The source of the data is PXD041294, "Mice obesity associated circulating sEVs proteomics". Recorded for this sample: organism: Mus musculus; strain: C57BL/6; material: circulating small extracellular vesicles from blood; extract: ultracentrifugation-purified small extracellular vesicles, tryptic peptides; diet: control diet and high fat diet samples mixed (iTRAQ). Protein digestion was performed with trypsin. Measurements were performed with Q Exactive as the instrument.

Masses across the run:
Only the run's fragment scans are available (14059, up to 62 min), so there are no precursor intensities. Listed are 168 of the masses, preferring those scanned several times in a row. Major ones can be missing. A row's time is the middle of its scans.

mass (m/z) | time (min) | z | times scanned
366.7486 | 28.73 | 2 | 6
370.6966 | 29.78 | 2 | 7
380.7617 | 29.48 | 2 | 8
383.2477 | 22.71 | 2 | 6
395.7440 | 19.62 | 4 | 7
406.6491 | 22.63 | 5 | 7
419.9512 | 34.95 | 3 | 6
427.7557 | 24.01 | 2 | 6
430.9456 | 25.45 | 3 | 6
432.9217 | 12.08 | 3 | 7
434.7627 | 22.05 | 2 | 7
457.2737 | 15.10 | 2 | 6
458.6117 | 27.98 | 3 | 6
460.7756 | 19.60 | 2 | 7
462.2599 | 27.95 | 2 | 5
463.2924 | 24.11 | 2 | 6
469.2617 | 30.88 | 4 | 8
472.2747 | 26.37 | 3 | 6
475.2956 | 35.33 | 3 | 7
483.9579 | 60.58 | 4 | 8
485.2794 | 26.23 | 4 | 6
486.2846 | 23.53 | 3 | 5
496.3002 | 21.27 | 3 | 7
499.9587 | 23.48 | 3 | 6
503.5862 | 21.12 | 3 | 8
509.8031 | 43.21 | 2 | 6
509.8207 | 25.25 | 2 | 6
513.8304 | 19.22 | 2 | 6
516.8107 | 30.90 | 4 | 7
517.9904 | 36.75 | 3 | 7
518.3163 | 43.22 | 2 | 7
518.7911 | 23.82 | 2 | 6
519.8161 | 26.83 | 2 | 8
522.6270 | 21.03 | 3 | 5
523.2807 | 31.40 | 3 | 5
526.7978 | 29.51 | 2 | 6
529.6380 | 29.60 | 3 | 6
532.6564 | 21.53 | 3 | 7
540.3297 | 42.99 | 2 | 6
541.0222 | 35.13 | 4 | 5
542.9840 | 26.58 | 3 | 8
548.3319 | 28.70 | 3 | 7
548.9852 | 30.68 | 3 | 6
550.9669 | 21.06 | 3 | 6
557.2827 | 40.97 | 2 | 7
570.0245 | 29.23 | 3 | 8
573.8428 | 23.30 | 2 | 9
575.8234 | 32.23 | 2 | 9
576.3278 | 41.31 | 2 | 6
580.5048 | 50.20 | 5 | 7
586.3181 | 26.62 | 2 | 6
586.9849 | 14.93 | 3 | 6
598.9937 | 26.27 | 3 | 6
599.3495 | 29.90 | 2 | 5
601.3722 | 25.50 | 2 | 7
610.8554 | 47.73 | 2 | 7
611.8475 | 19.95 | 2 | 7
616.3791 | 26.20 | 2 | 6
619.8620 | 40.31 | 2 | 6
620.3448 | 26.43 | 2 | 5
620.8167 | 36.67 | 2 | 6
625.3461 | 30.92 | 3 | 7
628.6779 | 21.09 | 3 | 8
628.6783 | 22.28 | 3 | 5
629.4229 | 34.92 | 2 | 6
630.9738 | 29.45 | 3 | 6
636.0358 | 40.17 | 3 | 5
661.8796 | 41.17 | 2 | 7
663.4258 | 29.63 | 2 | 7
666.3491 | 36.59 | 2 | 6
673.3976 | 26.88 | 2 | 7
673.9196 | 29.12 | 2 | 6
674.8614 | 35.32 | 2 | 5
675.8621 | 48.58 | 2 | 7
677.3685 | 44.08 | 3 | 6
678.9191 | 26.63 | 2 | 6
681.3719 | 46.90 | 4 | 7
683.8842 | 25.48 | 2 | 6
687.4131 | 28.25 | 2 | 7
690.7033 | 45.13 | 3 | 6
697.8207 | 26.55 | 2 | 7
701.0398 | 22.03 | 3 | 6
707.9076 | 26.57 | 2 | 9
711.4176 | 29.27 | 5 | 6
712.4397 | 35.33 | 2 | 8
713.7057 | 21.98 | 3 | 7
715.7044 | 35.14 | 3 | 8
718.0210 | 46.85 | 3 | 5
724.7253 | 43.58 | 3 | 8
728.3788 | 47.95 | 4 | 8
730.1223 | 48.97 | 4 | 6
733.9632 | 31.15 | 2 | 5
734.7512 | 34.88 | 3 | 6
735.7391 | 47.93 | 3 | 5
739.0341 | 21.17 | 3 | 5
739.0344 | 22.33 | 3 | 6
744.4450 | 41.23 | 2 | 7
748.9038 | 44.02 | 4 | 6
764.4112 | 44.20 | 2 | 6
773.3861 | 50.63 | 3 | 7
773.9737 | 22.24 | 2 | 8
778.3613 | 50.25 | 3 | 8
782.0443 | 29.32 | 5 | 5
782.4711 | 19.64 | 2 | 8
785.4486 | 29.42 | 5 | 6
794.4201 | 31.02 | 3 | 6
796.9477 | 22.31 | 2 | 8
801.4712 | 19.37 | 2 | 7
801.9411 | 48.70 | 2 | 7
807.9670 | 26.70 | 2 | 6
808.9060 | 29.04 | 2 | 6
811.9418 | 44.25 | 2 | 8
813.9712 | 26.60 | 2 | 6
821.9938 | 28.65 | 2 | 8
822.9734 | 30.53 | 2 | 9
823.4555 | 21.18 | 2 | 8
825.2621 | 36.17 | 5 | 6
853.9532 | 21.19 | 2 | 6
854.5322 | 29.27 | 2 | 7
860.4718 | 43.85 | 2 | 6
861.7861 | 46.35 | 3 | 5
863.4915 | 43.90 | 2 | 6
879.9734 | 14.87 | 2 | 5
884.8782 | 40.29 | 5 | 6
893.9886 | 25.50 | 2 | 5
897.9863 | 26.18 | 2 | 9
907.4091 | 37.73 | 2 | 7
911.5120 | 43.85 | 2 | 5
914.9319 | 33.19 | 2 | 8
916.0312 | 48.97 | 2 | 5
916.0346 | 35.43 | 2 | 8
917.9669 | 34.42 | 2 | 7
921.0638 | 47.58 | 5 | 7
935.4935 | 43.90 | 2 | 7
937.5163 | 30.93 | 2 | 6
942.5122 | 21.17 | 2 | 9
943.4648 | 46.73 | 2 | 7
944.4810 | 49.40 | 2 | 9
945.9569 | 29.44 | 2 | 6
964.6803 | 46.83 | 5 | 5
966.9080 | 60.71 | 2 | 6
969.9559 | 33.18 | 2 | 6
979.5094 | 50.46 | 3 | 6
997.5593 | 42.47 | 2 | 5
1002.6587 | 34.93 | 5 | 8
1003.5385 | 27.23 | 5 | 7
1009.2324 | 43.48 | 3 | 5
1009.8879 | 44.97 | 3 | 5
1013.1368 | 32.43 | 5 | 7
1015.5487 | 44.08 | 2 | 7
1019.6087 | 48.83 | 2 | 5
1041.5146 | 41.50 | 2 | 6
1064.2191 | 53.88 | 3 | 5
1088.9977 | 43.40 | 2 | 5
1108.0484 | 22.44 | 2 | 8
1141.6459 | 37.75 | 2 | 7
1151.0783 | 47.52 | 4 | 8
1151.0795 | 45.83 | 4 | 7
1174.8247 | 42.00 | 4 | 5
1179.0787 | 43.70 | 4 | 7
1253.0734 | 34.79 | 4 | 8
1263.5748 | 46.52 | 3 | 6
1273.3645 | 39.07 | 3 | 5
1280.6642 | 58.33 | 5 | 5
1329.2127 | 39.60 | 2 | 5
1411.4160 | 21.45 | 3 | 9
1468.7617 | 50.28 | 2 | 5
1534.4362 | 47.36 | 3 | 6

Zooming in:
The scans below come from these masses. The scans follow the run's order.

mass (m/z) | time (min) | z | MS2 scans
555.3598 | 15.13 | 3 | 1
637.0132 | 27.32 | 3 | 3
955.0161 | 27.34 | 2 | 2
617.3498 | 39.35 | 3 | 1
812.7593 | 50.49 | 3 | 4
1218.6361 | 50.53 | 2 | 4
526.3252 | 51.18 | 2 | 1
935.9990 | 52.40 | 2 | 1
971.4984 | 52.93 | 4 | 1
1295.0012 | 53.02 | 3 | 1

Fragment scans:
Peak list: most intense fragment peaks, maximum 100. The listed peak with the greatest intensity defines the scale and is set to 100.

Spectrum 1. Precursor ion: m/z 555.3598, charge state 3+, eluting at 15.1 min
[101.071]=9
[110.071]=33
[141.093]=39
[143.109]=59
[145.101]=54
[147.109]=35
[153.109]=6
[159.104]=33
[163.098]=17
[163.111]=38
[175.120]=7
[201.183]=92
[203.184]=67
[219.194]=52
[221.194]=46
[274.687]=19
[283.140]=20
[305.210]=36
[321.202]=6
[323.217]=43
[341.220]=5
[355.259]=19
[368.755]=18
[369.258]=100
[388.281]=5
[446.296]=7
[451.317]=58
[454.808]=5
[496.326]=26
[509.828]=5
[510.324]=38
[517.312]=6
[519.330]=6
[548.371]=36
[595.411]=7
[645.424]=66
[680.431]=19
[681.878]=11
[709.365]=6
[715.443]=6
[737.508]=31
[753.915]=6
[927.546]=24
Labelled peaks:
451.317,y1 +K(+304.21)
548.371,y2 +P
274.687,y2^2
645.424,y3 +P
323.217,y3^2
927.546,y6 +PGQ
737.508,b1 +(+304.21)-K(+304.21)
369.258,b1^2
446.296,b3^2 +PG
510.324,b4^2 +Q
283.140,int(PGQ)
101.071,imm(Q)
305.210,tag ion
Sequences that fit:
1. (+304.21)-K(+304.21)PGQPPK(+304.21) (prob. 95%)

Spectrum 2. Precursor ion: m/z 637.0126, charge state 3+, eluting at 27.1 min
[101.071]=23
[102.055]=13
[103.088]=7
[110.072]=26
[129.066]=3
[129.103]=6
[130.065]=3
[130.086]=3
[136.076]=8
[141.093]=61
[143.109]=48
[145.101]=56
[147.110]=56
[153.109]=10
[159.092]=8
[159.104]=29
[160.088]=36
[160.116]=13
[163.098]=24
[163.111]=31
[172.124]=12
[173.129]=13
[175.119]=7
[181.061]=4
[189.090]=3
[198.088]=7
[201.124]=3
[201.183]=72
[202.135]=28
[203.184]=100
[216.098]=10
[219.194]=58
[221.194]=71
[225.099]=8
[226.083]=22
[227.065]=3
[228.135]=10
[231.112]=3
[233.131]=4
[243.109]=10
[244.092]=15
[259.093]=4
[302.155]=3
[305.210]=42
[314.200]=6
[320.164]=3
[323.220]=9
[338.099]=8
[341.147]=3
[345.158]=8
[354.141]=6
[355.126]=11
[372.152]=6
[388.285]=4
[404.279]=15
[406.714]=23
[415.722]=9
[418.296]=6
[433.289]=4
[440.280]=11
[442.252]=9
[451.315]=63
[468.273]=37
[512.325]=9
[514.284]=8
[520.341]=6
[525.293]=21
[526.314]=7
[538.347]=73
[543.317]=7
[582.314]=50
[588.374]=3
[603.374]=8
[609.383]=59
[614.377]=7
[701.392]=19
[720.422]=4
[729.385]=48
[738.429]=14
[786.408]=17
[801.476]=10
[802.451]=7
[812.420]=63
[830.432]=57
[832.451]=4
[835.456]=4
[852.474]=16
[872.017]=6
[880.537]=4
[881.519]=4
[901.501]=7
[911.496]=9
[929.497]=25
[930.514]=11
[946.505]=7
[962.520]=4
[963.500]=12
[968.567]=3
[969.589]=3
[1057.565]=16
Labelled peaks:
451.315,y1 +K(+304.21)
538.347,y2 +S
609.383,y3 +A
738.429,y4 +E
852.474,y5 +N
468.273,b1 +(+304.21)-Y
525.293,b2 +G
582.314,b3 +G
729.385,b4 +F
830.432,b5 +T
929.497,b6 +V
1057.565,b7 +Q
520.341,y2-H2O
720.422,y4-H2O
962.520,y6-H2O
963.500,y6-NH3
812.420,b5-H2O
911.496,b6-H2O
440.280,a1
701.392,a4
901.501,a6
354.141,int(QNE-H2O)
372.152,int(QNE)
101.071,imm(Q)
102.055,imm(E)
136.076,imm(Y)
305.210,tag ion
Sequences that fit:
1. (+304.21)-YGGFTVQNEASK(+304.21) (prob. 99%)

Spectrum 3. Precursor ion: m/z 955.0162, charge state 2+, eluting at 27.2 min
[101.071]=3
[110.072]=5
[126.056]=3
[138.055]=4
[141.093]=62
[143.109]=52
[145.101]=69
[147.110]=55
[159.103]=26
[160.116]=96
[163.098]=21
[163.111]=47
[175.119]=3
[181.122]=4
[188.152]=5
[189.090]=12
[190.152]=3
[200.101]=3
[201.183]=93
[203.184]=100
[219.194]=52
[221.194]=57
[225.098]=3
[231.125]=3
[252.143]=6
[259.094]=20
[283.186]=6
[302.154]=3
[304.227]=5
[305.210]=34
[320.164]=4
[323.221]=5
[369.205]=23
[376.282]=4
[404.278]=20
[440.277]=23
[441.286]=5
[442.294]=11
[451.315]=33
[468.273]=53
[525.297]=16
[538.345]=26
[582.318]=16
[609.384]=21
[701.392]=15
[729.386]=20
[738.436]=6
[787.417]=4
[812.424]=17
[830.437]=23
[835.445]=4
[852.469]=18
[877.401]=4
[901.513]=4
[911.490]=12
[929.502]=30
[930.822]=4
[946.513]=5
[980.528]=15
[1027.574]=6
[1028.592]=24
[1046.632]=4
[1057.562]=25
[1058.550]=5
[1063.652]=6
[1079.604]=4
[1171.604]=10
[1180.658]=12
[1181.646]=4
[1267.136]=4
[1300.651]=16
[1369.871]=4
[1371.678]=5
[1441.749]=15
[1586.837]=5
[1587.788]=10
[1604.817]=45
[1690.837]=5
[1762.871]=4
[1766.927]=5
Same neutral mass as scan 2, in a different charge state and at about the same time. Shared peaks include that scan's b5, b6, b7, y1, y2, y3, y4 and y5.
Labelled peaks:
451.315,y1 +K(+304.21)
538.345,y2 +S
609.384,y3 +A
738.436,y4 +E
852.469,y5 +N
980.528,y6 +Q
1079.604,y7 +V
1180.658,y8 +T
1441.749,y11 +GGF
468.273,b1 +(+304.21)-Y
525.297,b2 +G
582.318,b3 +G
729.386,b4 +F
830.437,b5 +T
929.502,b6 +V
1057.562,b7 +Q
1171.604,b8 +N
1300.651,b9 +E
1371.678,b10 +A
835.445,y5-NH3
812.424,b5-H2O
911.490,b6-H2O
440.277,a1
701.392,a4
901.513,a6
946.513,precursor-NH3^2
101.071,imm(Q)
305.210,tag ion
Sequences that fit:
1. (+304.21)-YGGFTVQNEASK(+304.21) (prob. 99%)

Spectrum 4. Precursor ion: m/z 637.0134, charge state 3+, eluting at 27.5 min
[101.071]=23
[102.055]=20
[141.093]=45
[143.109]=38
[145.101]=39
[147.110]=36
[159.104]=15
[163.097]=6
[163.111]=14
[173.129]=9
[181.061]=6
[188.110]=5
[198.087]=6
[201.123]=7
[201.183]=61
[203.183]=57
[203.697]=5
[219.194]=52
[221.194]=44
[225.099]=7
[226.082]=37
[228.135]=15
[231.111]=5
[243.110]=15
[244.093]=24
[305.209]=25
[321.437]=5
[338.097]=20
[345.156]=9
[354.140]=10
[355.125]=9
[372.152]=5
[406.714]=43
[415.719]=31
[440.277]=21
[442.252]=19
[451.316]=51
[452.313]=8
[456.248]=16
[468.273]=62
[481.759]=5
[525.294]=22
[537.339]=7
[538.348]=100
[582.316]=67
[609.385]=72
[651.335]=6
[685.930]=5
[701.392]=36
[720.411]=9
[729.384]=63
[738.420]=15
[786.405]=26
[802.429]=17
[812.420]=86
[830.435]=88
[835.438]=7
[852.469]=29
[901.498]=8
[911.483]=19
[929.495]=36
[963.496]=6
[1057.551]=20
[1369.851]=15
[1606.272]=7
Same neutral mass as scan 3, at another charge and at about the same time. Shared peaks include scan 3's b5, b6, b7, y1, y2, y3, y4 and y5.
Labelled peaks:
451.316,y1 +K(+304.21)
538.348,y2 +S
609.385,y3 +A
738.420,y4 +E
852.469,y5 +N
468.273,b1 +(+304.21)-Y
525.294,b2 +G
582.316,b3 +G
729.384,b4 +F
830.435,b5 +T
929.495,b6 +V
1057.551,b7 +Q
720.411,y4-H2O
835.438,y5-NH3
963.496,y6-NH3
481.759,y6-H2O^2
812.420,b5-H2O
911.483,b6-H2O
440.277,a1
701.392,a4
901.498,a6
173.129,int(TV-CO)
201.123,int(TV)
226.082,int(NE-H2O)
228.135,int(VQ)
244.093,int(NE)
354.140,int(QNE-H2O)
372.152,int(QNE)
101.071,imm(Q)
102.055,imm(E)
305.209,tag ion
Sequences that fit:
1. (+304.21)-YGGFTVQNEASK(+304.21) (prob. 99%)

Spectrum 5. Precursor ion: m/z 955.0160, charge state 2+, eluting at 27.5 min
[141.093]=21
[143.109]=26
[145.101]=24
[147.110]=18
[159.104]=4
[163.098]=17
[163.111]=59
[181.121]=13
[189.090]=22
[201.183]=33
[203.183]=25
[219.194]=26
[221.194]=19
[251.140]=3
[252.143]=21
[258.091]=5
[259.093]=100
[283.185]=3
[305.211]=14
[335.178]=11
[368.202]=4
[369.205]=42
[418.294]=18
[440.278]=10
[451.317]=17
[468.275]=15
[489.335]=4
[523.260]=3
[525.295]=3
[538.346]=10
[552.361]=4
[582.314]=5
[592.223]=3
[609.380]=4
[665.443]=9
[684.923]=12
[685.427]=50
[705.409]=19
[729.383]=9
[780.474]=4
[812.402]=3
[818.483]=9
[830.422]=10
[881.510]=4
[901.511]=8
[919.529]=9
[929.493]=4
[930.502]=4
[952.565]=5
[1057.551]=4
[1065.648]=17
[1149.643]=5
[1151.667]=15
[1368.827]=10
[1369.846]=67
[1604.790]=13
Same precursor as scan 3 and at about the same time. The peaks in common include that scan's b3, b4, b5, b6, b7, y1, y2 and y3.
Labelled peaks:
451.317,y1 +K(+304.21)
538.346,y2 +S
609.380,y3 +A
468.275,b1 +(+304.21)-Y
525.295,b2 +G
582.314,b3 +G
729.383,b4 +F
830.422,b5 +T
929.493,b6 +V
1057.551,b7 +Q
440.278,a1
305.211,tag ion
930.502,b6+i
Sequences that fit:
1. (+304.21)-YGGFTVQNEASK(+304.21) (prob. 90%)

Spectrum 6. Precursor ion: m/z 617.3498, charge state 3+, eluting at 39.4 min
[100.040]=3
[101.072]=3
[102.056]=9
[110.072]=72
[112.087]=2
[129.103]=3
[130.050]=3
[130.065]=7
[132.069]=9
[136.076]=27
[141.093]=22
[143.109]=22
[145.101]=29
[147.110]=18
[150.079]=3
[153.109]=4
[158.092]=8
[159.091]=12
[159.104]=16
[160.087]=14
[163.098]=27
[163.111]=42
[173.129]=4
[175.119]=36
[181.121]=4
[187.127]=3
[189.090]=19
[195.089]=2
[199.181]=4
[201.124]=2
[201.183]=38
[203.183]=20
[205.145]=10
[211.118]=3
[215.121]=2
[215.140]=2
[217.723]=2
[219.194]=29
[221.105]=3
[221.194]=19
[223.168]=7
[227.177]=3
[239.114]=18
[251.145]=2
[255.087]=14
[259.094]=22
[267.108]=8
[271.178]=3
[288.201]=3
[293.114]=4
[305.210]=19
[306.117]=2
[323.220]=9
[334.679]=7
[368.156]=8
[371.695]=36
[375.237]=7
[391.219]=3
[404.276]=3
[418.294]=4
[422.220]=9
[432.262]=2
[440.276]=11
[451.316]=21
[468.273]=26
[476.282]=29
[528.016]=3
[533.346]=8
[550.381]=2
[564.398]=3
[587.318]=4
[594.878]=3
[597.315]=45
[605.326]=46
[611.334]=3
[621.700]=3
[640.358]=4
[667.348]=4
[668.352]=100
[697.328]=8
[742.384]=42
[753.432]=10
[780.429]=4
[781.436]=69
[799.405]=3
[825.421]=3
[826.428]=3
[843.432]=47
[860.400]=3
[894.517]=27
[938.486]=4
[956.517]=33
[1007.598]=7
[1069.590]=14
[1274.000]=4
Labelled peaks:
175.119,y1 +R
288.201,y2 +I
375.237,y3 +S
476.282,y4 +T
605.326,y5 +E
742.384,y6 +H
371.695,y6^2
843.432,y7 +T
422.220,y7^2
956.517,y8 +L
1069.590,y9 +L
468.273,b1 +(+304.21)-Y
597.315,b2 +E
668.352,b3 +A
781.436,b4 +L
894.517,b5 +L
1007.598,b6 +L
158.092,y1-NH3
271.178,y2-NH3
587.318,y5-H2O
825.421,y7-H2O
440.276,a1
640.358,a3
611.334,precursor-H2O^3
173.129,int(SI-CO)
199.181,int(LL-CO)
201.124,int(SI)
211.118,int(TH-CO)
215.140,int(LT)
221.105,int(TH-H2O)
227.177,int(LL)
239.114,int(TH)
267.108,int(HE)
368.156,int(THE)
102.056,imm(E)
110.072,imm(H)
112.087,imm(R-NH3)
136.076,imm(Y)
305.210,tag ion
Sequences that fit:
1. (+304.21)-YEALLLTHETSIR (prob. 99%)

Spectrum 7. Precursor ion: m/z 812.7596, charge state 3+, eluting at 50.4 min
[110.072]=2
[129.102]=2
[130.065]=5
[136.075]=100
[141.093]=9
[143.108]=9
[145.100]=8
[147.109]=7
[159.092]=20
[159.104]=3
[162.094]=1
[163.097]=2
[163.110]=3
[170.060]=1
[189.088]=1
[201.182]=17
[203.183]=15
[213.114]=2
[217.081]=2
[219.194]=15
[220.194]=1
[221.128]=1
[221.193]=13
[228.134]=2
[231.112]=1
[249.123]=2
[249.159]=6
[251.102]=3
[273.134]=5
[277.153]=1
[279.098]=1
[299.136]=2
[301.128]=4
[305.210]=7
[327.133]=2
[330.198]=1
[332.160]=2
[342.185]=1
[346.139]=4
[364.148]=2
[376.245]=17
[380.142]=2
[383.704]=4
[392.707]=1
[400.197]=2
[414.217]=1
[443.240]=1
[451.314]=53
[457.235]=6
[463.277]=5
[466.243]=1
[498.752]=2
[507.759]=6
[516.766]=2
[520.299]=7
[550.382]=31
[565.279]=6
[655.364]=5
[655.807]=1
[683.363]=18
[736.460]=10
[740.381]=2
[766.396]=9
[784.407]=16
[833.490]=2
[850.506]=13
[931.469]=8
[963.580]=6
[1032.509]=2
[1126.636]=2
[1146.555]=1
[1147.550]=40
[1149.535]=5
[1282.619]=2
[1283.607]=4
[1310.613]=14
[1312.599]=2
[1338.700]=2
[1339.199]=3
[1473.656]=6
Labelled peaks:
451.314,y1 +K(+304.21)
550.382,y2 +V
736.460,y3 +W
850.506,y4 +N
963.580,y5 +I
1126.636,y6 +Y
376.245,b1 +(+304.21)-A
463.277,b2 +S
520.299,b3 +G
683.363,b4 +Y
784.407,b5 +T
931.469,b6 +F
1032.509,b7 +T
1147.550,b8 +D
1310.613,b9 +Y
1473.656,b10 +Y
766.396,b5-H2O
655.364,a4
1282.619,a9
217.081,int(TD)
221.128,int(TF-CO)
228.134,int(IN)
231.112,int(TF-H2O)
249.123,int(TF)
249.159,int(YI-CO)
273.134,int(NW-CO)
277.153,int(YI)
299.136,int(YY-CO)
301.128,int(NW)
327.133,int(YY)
346.139,int(FTD-H2O)
364.148,int(FTD)
380.142,int(TDY)
400.197,int(NWV)
136.075,imm(Y)
159.092,imm(W)
305.210,tag ion
Sequences that fit:
1. (+304.21)-ASGYTFTDYYINWVK(+304.21) (prob. 99%)

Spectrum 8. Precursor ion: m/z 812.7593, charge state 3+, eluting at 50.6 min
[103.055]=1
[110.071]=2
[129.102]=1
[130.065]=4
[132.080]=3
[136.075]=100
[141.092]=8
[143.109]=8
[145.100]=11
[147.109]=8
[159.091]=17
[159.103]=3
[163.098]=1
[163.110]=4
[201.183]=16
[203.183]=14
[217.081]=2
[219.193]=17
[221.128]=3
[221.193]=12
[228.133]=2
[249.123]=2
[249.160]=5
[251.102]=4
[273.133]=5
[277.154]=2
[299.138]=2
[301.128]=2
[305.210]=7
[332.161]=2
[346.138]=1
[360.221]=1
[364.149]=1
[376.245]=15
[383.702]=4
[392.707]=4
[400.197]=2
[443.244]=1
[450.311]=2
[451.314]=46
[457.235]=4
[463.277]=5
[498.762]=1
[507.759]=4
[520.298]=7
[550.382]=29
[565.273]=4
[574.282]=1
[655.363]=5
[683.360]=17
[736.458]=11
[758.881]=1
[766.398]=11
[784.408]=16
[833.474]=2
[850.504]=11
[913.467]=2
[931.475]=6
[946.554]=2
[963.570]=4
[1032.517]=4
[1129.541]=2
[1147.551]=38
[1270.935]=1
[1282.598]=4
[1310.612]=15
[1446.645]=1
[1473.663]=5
Same precursor as scan 7 and at about the same time. The peaks in common include that scan's b7, b8, b9, b10, y1, y2, y3 and y4.
Labelled peaks:
451.314,y1 +K(+304.21)
550.382,y2 +V
736.458,y3 +W
850.504,y4 +N
376.245,b1 +(+304.21)-A
463.277,b2 +S
520.298,b3 +G
683.360,b4 +Y
784.408,b5 +T
931.475,b6 +F
1032.517,b7 +T
1147.551,b8 +D
1310.612,b9 +Y
1473.663,b10 +Y
360.221,y3-NH3^2
833.474,y4-NH3
946.554,y5-NH3
766.398,b5-H2O
913.467,b6-H2O
1129.541,b8-H2O
655.363,a4
217.081,int(TD)
221.128,int(TF-CO)
228.133,int(IN)
249.123,int(TF)
249.160,int(YI-CO)
273.133,int(NW-CO)
277.154,int(YI)
301.128,int(NW)
346.138,int(FTD-H2O)
364.149,int(FTD)
400.197,int(NWV)
136.075,imm(Y)
159.091,imm(W)
305.210,tag ion
Sequences that fit:
1. (+304.21)-ASGYTFTDYYINWVK(+304.21) (prob. 99%)

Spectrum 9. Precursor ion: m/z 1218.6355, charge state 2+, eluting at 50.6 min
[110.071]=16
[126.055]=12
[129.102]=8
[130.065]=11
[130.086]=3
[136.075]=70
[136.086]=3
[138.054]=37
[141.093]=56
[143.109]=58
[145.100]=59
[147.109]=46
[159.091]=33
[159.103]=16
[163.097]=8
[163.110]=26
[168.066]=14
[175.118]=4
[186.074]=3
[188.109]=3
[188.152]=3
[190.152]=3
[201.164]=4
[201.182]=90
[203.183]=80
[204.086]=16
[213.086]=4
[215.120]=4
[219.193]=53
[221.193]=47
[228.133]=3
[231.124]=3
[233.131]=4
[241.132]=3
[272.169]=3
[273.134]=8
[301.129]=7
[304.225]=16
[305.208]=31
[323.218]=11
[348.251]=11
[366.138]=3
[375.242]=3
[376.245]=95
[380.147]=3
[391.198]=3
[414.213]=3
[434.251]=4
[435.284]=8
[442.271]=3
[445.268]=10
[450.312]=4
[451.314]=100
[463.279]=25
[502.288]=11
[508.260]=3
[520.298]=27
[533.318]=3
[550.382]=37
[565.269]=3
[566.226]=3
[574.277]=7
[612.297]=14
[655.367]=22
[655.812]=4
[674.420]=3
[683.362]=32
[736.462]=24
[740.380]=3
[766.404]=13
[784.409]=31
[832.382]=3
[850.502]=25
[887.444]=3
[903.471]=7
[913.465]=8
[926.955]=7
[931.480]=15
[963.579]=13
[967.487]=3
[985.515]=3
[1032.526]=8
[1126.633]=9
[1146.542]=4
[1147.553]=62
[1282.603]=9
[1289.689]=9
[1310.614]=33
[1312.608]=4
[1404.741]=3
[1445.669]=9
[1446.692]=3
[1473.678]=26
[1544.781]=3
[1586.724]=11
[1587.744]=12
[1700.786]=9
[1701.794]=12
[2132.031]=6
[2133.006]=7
The same neutral mass as scan 8, at another charge and at about the same time. Recurring here: scan 8's b7, b8, b9, b10, y1, y2, y3 and y4.
Labelled peaks:
451.314,y1 +K(+304.21)
550.382,y2 +V
736.462,y3 +W
850.502,y4 +N
963.579,y5 +I
1404.741,y8 +DYY
376.245,b1 +(+304.21)-A
463.279,b2 +S
520.298,b3 +G
683.362,b4 +Y
784.409,b5 +T
931.480,b6 +F
1032.526,b7 +T
1147.553,b8 +D
1310.614,b9 +Y
1473.678,b10 +Y
1700.786,b12 +IN
445.268,b2-H2O
502.288,b3-H2O
766.404,b5-H2O
913.465,b6-H2O
348.251,a1
435.284,a2
655.367,a4
228.133,int(IN)
273.134,int(NW-CO)
301.129,int(NW)
391.198,int(YIN)
414.213,int(INW)
136.075,imm(Y)
159.091,imm(W)
305.208,tag ion
1701.794,b12+i
Sequences that fit:
1. (+304.21)-ASGYTFTDYYINWVK(+304.21) (prob. 99%)

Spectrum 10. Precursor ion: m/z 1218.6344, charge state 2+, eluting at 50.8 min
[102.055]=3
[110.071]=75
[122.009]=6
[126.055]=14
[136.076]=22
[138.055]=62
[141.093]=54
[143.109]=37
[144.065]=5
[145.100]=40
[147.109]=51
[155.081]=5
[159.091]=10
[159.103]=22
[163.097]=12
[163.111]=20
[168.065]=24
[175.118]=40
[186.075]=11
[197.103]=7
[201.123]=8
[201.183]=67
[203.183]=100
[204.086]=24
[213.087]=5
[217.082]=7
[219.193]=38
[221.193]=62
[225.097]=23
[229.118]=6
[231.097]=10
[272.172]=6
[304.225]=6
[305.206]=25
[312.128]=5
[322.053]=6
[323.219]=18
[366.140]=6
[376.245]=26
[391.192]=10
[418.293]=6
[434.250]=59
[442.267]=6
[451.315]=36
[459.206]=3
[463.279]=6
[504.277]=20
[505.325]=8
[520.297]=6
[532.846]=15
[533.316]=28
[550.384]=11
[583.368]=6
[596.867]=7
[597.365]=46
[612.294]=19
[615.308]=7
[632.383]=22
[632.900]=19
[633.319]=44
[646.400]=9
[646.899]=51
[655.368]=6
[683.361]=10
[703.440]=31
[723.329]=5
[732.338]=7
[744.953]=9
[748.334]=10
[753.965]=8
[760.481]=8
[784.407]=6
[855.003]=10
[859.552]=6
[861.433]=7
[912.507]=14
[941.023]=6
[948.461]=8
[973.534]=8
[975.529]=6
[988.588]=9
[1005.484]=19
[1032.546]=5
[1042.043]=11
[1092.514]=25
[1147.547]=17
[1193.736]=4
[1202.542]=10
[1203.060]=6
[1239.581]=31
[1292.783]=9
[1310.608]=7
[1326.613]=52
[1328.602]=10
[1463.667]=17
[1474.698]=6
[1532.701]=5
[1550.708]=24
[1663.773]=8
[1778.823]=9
Same neutral mass as scan 8, in a different charge state and at about the same time. The peaks in common include scan 8's b2, b3, b4, b5, b8, b9, y1 and y2.
Labelled peaks:
451.315,y1 +K(+304.21)
550.384,y2 +V
376.245,b1 +(+304.21)-A
463.279,b2 +S
520.297,b3 +G
683.361,b4 +Y
784.407,b5 +T
1147.547,b8 +FTD
1310.608,b9 +Y
655.368,a4
136.076,imm(Y)
159.091,imm(W)
Sequences that fit:
1. (+304.21)-ASGYTFTDYYINWVK(+304.21) (prob. 90%)

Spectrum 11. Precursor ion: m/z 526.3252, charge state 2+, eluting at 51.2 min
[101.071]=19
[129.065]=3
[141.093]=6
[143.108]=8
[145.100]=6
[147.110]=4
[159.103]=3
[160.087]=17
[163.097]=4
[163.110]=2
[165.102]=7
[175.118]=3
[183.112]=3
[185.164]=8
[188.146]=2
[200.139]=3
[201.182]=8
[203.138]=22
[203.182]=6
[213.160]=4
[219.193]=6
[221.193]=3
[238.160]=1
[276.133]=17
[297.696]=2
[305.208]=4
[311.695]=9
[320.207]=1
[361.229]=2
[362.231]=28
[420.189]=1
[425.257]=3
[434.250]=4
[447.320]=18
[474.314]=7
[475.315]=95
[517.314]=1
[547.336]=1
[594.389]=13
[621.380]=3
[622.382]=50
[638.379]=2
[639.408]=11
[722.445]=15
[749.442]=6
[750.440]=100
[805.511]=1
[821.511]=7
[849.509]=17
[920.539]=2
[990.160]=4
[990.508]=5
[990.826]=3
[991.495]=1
Labelled peaks:
203.138,y2 +LA
362.231,b1 +(+304.21)-G
475.315,b2 +L
622.382,b3 +F
750.440,b4 +Q
849.509,b5 +V
447.320,a2
594.389,a3
722.445,a4
821.511,a5
517.314,precursor-H2O^2
185.164,int(VL-CO)
213.160,int(VL)
276.133,int(FQ)
101.071,imm(Q)
Sequences that fit:
1. (+304.21)-GLFQVLA (prob. 90%)

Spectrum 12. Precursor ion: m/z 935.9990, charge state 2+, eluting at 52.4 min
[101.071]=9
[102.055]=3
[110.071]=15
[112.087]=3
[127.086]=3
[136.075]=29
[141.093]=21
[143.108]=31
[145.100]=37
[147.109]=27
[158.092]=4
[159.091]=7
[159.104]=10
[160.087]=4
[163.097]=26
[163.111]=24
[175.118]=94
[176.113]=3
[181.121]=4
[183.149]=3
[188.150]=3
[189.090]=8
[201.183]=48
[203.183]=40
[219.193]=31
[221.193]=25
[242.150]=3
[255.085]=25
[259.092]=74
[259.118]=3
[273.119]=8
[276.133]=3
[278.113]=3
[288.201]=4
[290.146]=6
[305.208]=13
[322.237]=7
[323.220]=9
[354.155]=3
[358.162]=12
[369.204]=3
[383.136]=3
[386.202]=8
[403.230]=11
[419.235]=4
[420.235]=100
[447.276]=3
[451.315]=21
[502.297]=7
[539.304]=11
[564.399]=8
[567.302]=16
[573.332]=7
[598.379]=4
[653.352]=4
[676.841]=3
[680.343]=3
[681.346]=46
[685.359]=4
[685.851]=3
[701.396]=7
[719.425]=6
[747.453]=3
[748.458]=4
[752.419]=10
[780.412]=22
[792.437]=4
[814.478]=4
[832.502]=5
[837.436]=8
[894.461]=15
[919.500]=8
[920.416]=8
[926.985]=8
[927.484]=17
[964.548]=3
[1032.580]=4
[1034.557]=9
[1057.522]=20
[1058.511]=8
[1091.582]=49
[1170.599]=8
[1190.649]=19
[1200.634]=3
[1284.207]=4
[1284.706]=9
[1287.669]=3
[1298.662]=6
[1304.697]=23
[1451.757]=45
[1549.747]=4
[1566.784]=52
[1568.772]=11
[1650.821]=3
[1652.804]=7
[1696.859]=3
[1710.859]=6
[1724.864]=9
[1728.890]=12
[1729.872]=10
Labelled peaks:
175.118,y1 +R
290.146,y2 +D
403.230,y3 +L
502.297,y4 +V
573.332,y5 +A
701.396,y6 +Q
814.478,y7 +I
1034.557,y9 +GY
1091.582,y10 +G
1190.649,y11 +V
1304.697,y12 +N
1451.757,y13 +F
420.235,b1 +(+304.21)-D
567.302,b2 +F
681.346,b3 +N
780.412,b4 +V
837.436,b5 +G
894.461,b6 +G
1057.522,b7 +Y
1170.599,b8 +I
1298.662,b9 +Q
1696.859,b13
158.092,y1-NH3
273.119,y2-NH3
386.202,y3-NH3
1287.669,y12-NH3
539.304,a2
653.352,a3
752.419,a4
926.985,precursor-H2O^2
927.484,precursor-NH3^2
242.150,int(IQ)
278.113,int(GGY)
101.071,imm(Q)
112.087,imm(R-NH3)
136.075,imm(Y)
Sequences that fit:
1. (+304.21)-DFNVGGYIQAVLDR (prob. 99%)

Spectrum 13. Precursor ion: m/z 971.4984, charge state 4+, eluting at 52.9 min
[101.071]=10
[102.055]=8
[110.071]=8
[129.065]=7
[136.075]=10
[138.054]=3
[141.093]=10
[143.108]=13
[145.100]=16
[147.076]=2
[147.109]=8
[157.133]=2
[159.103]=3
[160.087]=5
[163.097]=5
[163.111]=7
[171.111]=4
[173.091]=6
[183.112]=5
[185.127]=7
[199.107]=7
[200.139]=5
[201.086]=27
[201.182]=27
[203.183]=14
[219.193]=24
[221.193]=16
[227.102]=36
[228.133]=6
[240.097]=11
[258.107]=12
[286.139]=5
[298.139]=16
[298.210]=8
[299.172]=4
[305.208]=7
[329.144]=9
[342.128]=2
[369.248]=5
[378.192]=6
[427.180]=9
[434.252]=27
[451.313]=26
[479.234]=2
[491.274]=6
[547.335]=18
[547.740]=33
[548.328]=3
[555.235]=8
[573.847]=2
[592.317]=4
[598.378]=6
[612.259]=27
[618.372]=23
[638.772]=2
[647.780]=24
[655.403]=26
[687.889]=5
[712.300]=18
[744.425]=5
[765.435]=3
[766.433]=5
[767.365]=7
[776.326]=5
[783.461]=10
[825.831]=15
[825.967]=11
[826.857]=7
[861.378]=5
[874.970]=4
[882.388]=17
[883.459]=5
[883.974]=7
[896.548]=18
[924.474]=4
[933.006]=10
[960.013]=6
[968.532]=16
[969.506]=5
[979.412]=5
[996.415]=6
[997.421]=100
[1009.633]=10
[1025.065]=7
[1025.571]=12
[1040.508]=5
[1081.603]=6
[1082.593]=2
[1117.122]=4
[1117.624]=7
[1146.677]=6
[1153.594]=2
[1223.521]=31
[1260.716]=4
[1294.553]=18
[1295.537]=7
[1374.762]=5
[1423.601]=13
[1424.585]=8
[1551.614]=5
Labelled peaks:
451.313,y1 +K[+304.2054]
598.378,y2 +F
655.403,y3 +G
783.461,y4 +Q
896.548,y5 +L
1009.633,y6 +L
1146.677,y7 +H
573.847,y7^2
1260.716,y8 +N
1374.762,y9 +N
687.889,y9^2
744.425,y10^2 +L
825.967,y11^2 +Y
883.459,y12^2 +D
933.006,y13^2 +V
968.532,y14^2 +A
1025.065,y15^2 +L
1081.603,y16^2 +L
1117.122,y17^2 +A
434.252,b1 +[+304.2054]-E
547.335,b2 +L
618.372,b3 +A
767.365,b4 +C[+45.9877]
882.388,b5 +D
997.421,b6 +D
1223.521,b8 +PE
1294.553,b9 +A
1423.601,b10 +E
766.433,y4-NH3
874.970,y12-NH3^2
960.013,y14-NH3^2
979.412,b6-H2O
157.133,int(LA-CO)
171.111,int(VA)
173.091,int(EA-CO)
185.127,int(LA)
199.107,int(PE-CO)
200.139,int(QV-CO)
201.086,int(EA)
227.102,int(PE)
228.133,int(QV)
240.097,int(EQ-H2O)
258.107,int(EQ)
286.139,int(AVD)
298.139,int(PEA)
298.210,int(ALL)
329.144,int(AEQ)
342.128,int(DPE)
369.248,int(ALLA)
427.180,int(PEAE)
479.234,int(LNNH)
555.235,int(PEAEQ)
101.071,imm(Q)
102.055,imm(E)
110.071,imm(H)
136.075,imm(Y)
305.208,tag ion
1025.571,y15^2+i
1117.624,y17^2+i
Sequences that fit:
1. [+304.2054]-ELAC[+45.9877]DDPEAEQVALLAVDYLNNHLLQGFK[+304.2054] (prob. 90%)

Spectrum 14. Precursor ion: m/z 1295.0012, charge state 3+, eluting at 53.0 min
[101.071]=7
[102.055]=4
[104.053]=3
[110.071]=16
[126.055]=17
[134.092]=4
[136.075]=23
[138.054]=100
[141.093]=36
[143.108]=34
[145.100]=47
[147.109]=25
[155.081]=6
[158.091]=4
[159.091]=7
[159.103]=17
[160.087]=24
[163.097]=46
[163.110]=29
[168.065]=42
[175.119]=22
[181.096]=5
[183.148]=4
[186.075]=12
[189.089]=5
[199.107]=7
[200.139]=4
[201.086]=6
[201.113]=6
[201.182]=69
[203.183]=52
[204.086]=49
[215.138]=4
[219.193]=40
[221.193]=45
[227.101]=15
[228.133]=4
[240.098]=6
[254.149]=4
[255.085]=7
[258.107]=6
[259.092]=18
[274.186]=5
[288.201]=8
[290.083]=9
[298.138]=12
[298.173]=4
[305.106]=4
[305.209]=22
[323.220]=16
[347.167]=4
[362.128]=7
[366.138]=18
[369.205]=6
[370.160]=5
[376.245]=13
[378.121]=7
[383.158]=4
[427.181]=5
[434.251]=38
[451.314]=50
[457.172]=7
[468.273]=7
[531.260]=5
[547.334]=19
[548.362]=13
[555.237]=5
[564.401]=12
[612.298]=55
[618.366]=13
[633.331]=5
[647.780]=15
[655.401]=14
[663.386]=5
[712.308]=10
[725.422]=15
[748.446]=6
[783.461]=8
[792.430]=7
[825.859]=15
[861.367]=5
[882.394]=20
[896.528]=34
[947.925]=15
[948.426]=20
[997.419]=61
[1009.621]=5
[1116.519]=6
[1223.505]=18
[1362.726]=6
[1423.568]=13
The same neutral mass as scan 13, in a different charge state and at about the same time. Shared peaks include scan 13's b3, b5, b6, b8, y1, y3, y4 and y6.
Labelled peaks:
451.314,y1 +K[+304.2054]
655.401,y3 +GF
783.461,y4 +Q
1009.621,y6 +LL
434.251,b1 +[+304.2054]-E
547.334,b2 +L
618.366,b3 +A
882.394,b5 +C[+45.9877]D
997.419,b6 +D
1223.505,b8 +PE
101.071,imm(Q)
102.055,imm(E)
110.071,imm(H)
136.075,imm(Y)
305.209,tag ion
Sequences that fit:
1. [+304.2054]-ELAC[+45.9877]DDPEAEQVALLAVDYLNNHLLQGFK[+304.2054] (prob. 90%)

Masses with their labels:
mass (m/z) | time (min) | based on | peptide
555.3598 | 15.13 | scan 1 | (+304.21)-K(+304.21)PGQPPK(+304.21)
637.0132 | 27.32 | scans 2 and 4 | (+304.21)-YGGFTVQNEASK(+304.21)
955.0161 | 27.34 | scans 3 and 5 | (+304.21)-YGGFTVQNEASK(+304.21)
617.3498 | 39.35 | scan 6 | (+304.21)-YEALLLTHETSIR
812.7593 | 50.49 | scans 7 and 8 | (+304.21)-ASGYTFTDYYINWVK(+304.21)
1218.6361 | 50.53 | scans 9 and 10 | (+304.21)-ASGYTFTDYYINWVK(+304.21)
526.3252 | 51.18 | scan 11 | (+304.21)-GLFQVLA
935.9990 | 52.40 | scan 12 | (+304.21)-DFNVGGYIQAVLDR
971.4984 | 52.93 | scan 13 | [+304.2054]-ELAC[+45.9877]DDPEAEQVALLAVDYLNNHLLQGFK[+304.2054]
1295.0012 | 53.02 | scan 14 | [+304.2054]-ELAC[+45.9877]DDPEAEQVALLAVDYLNNHLLQGFK[+304.2054]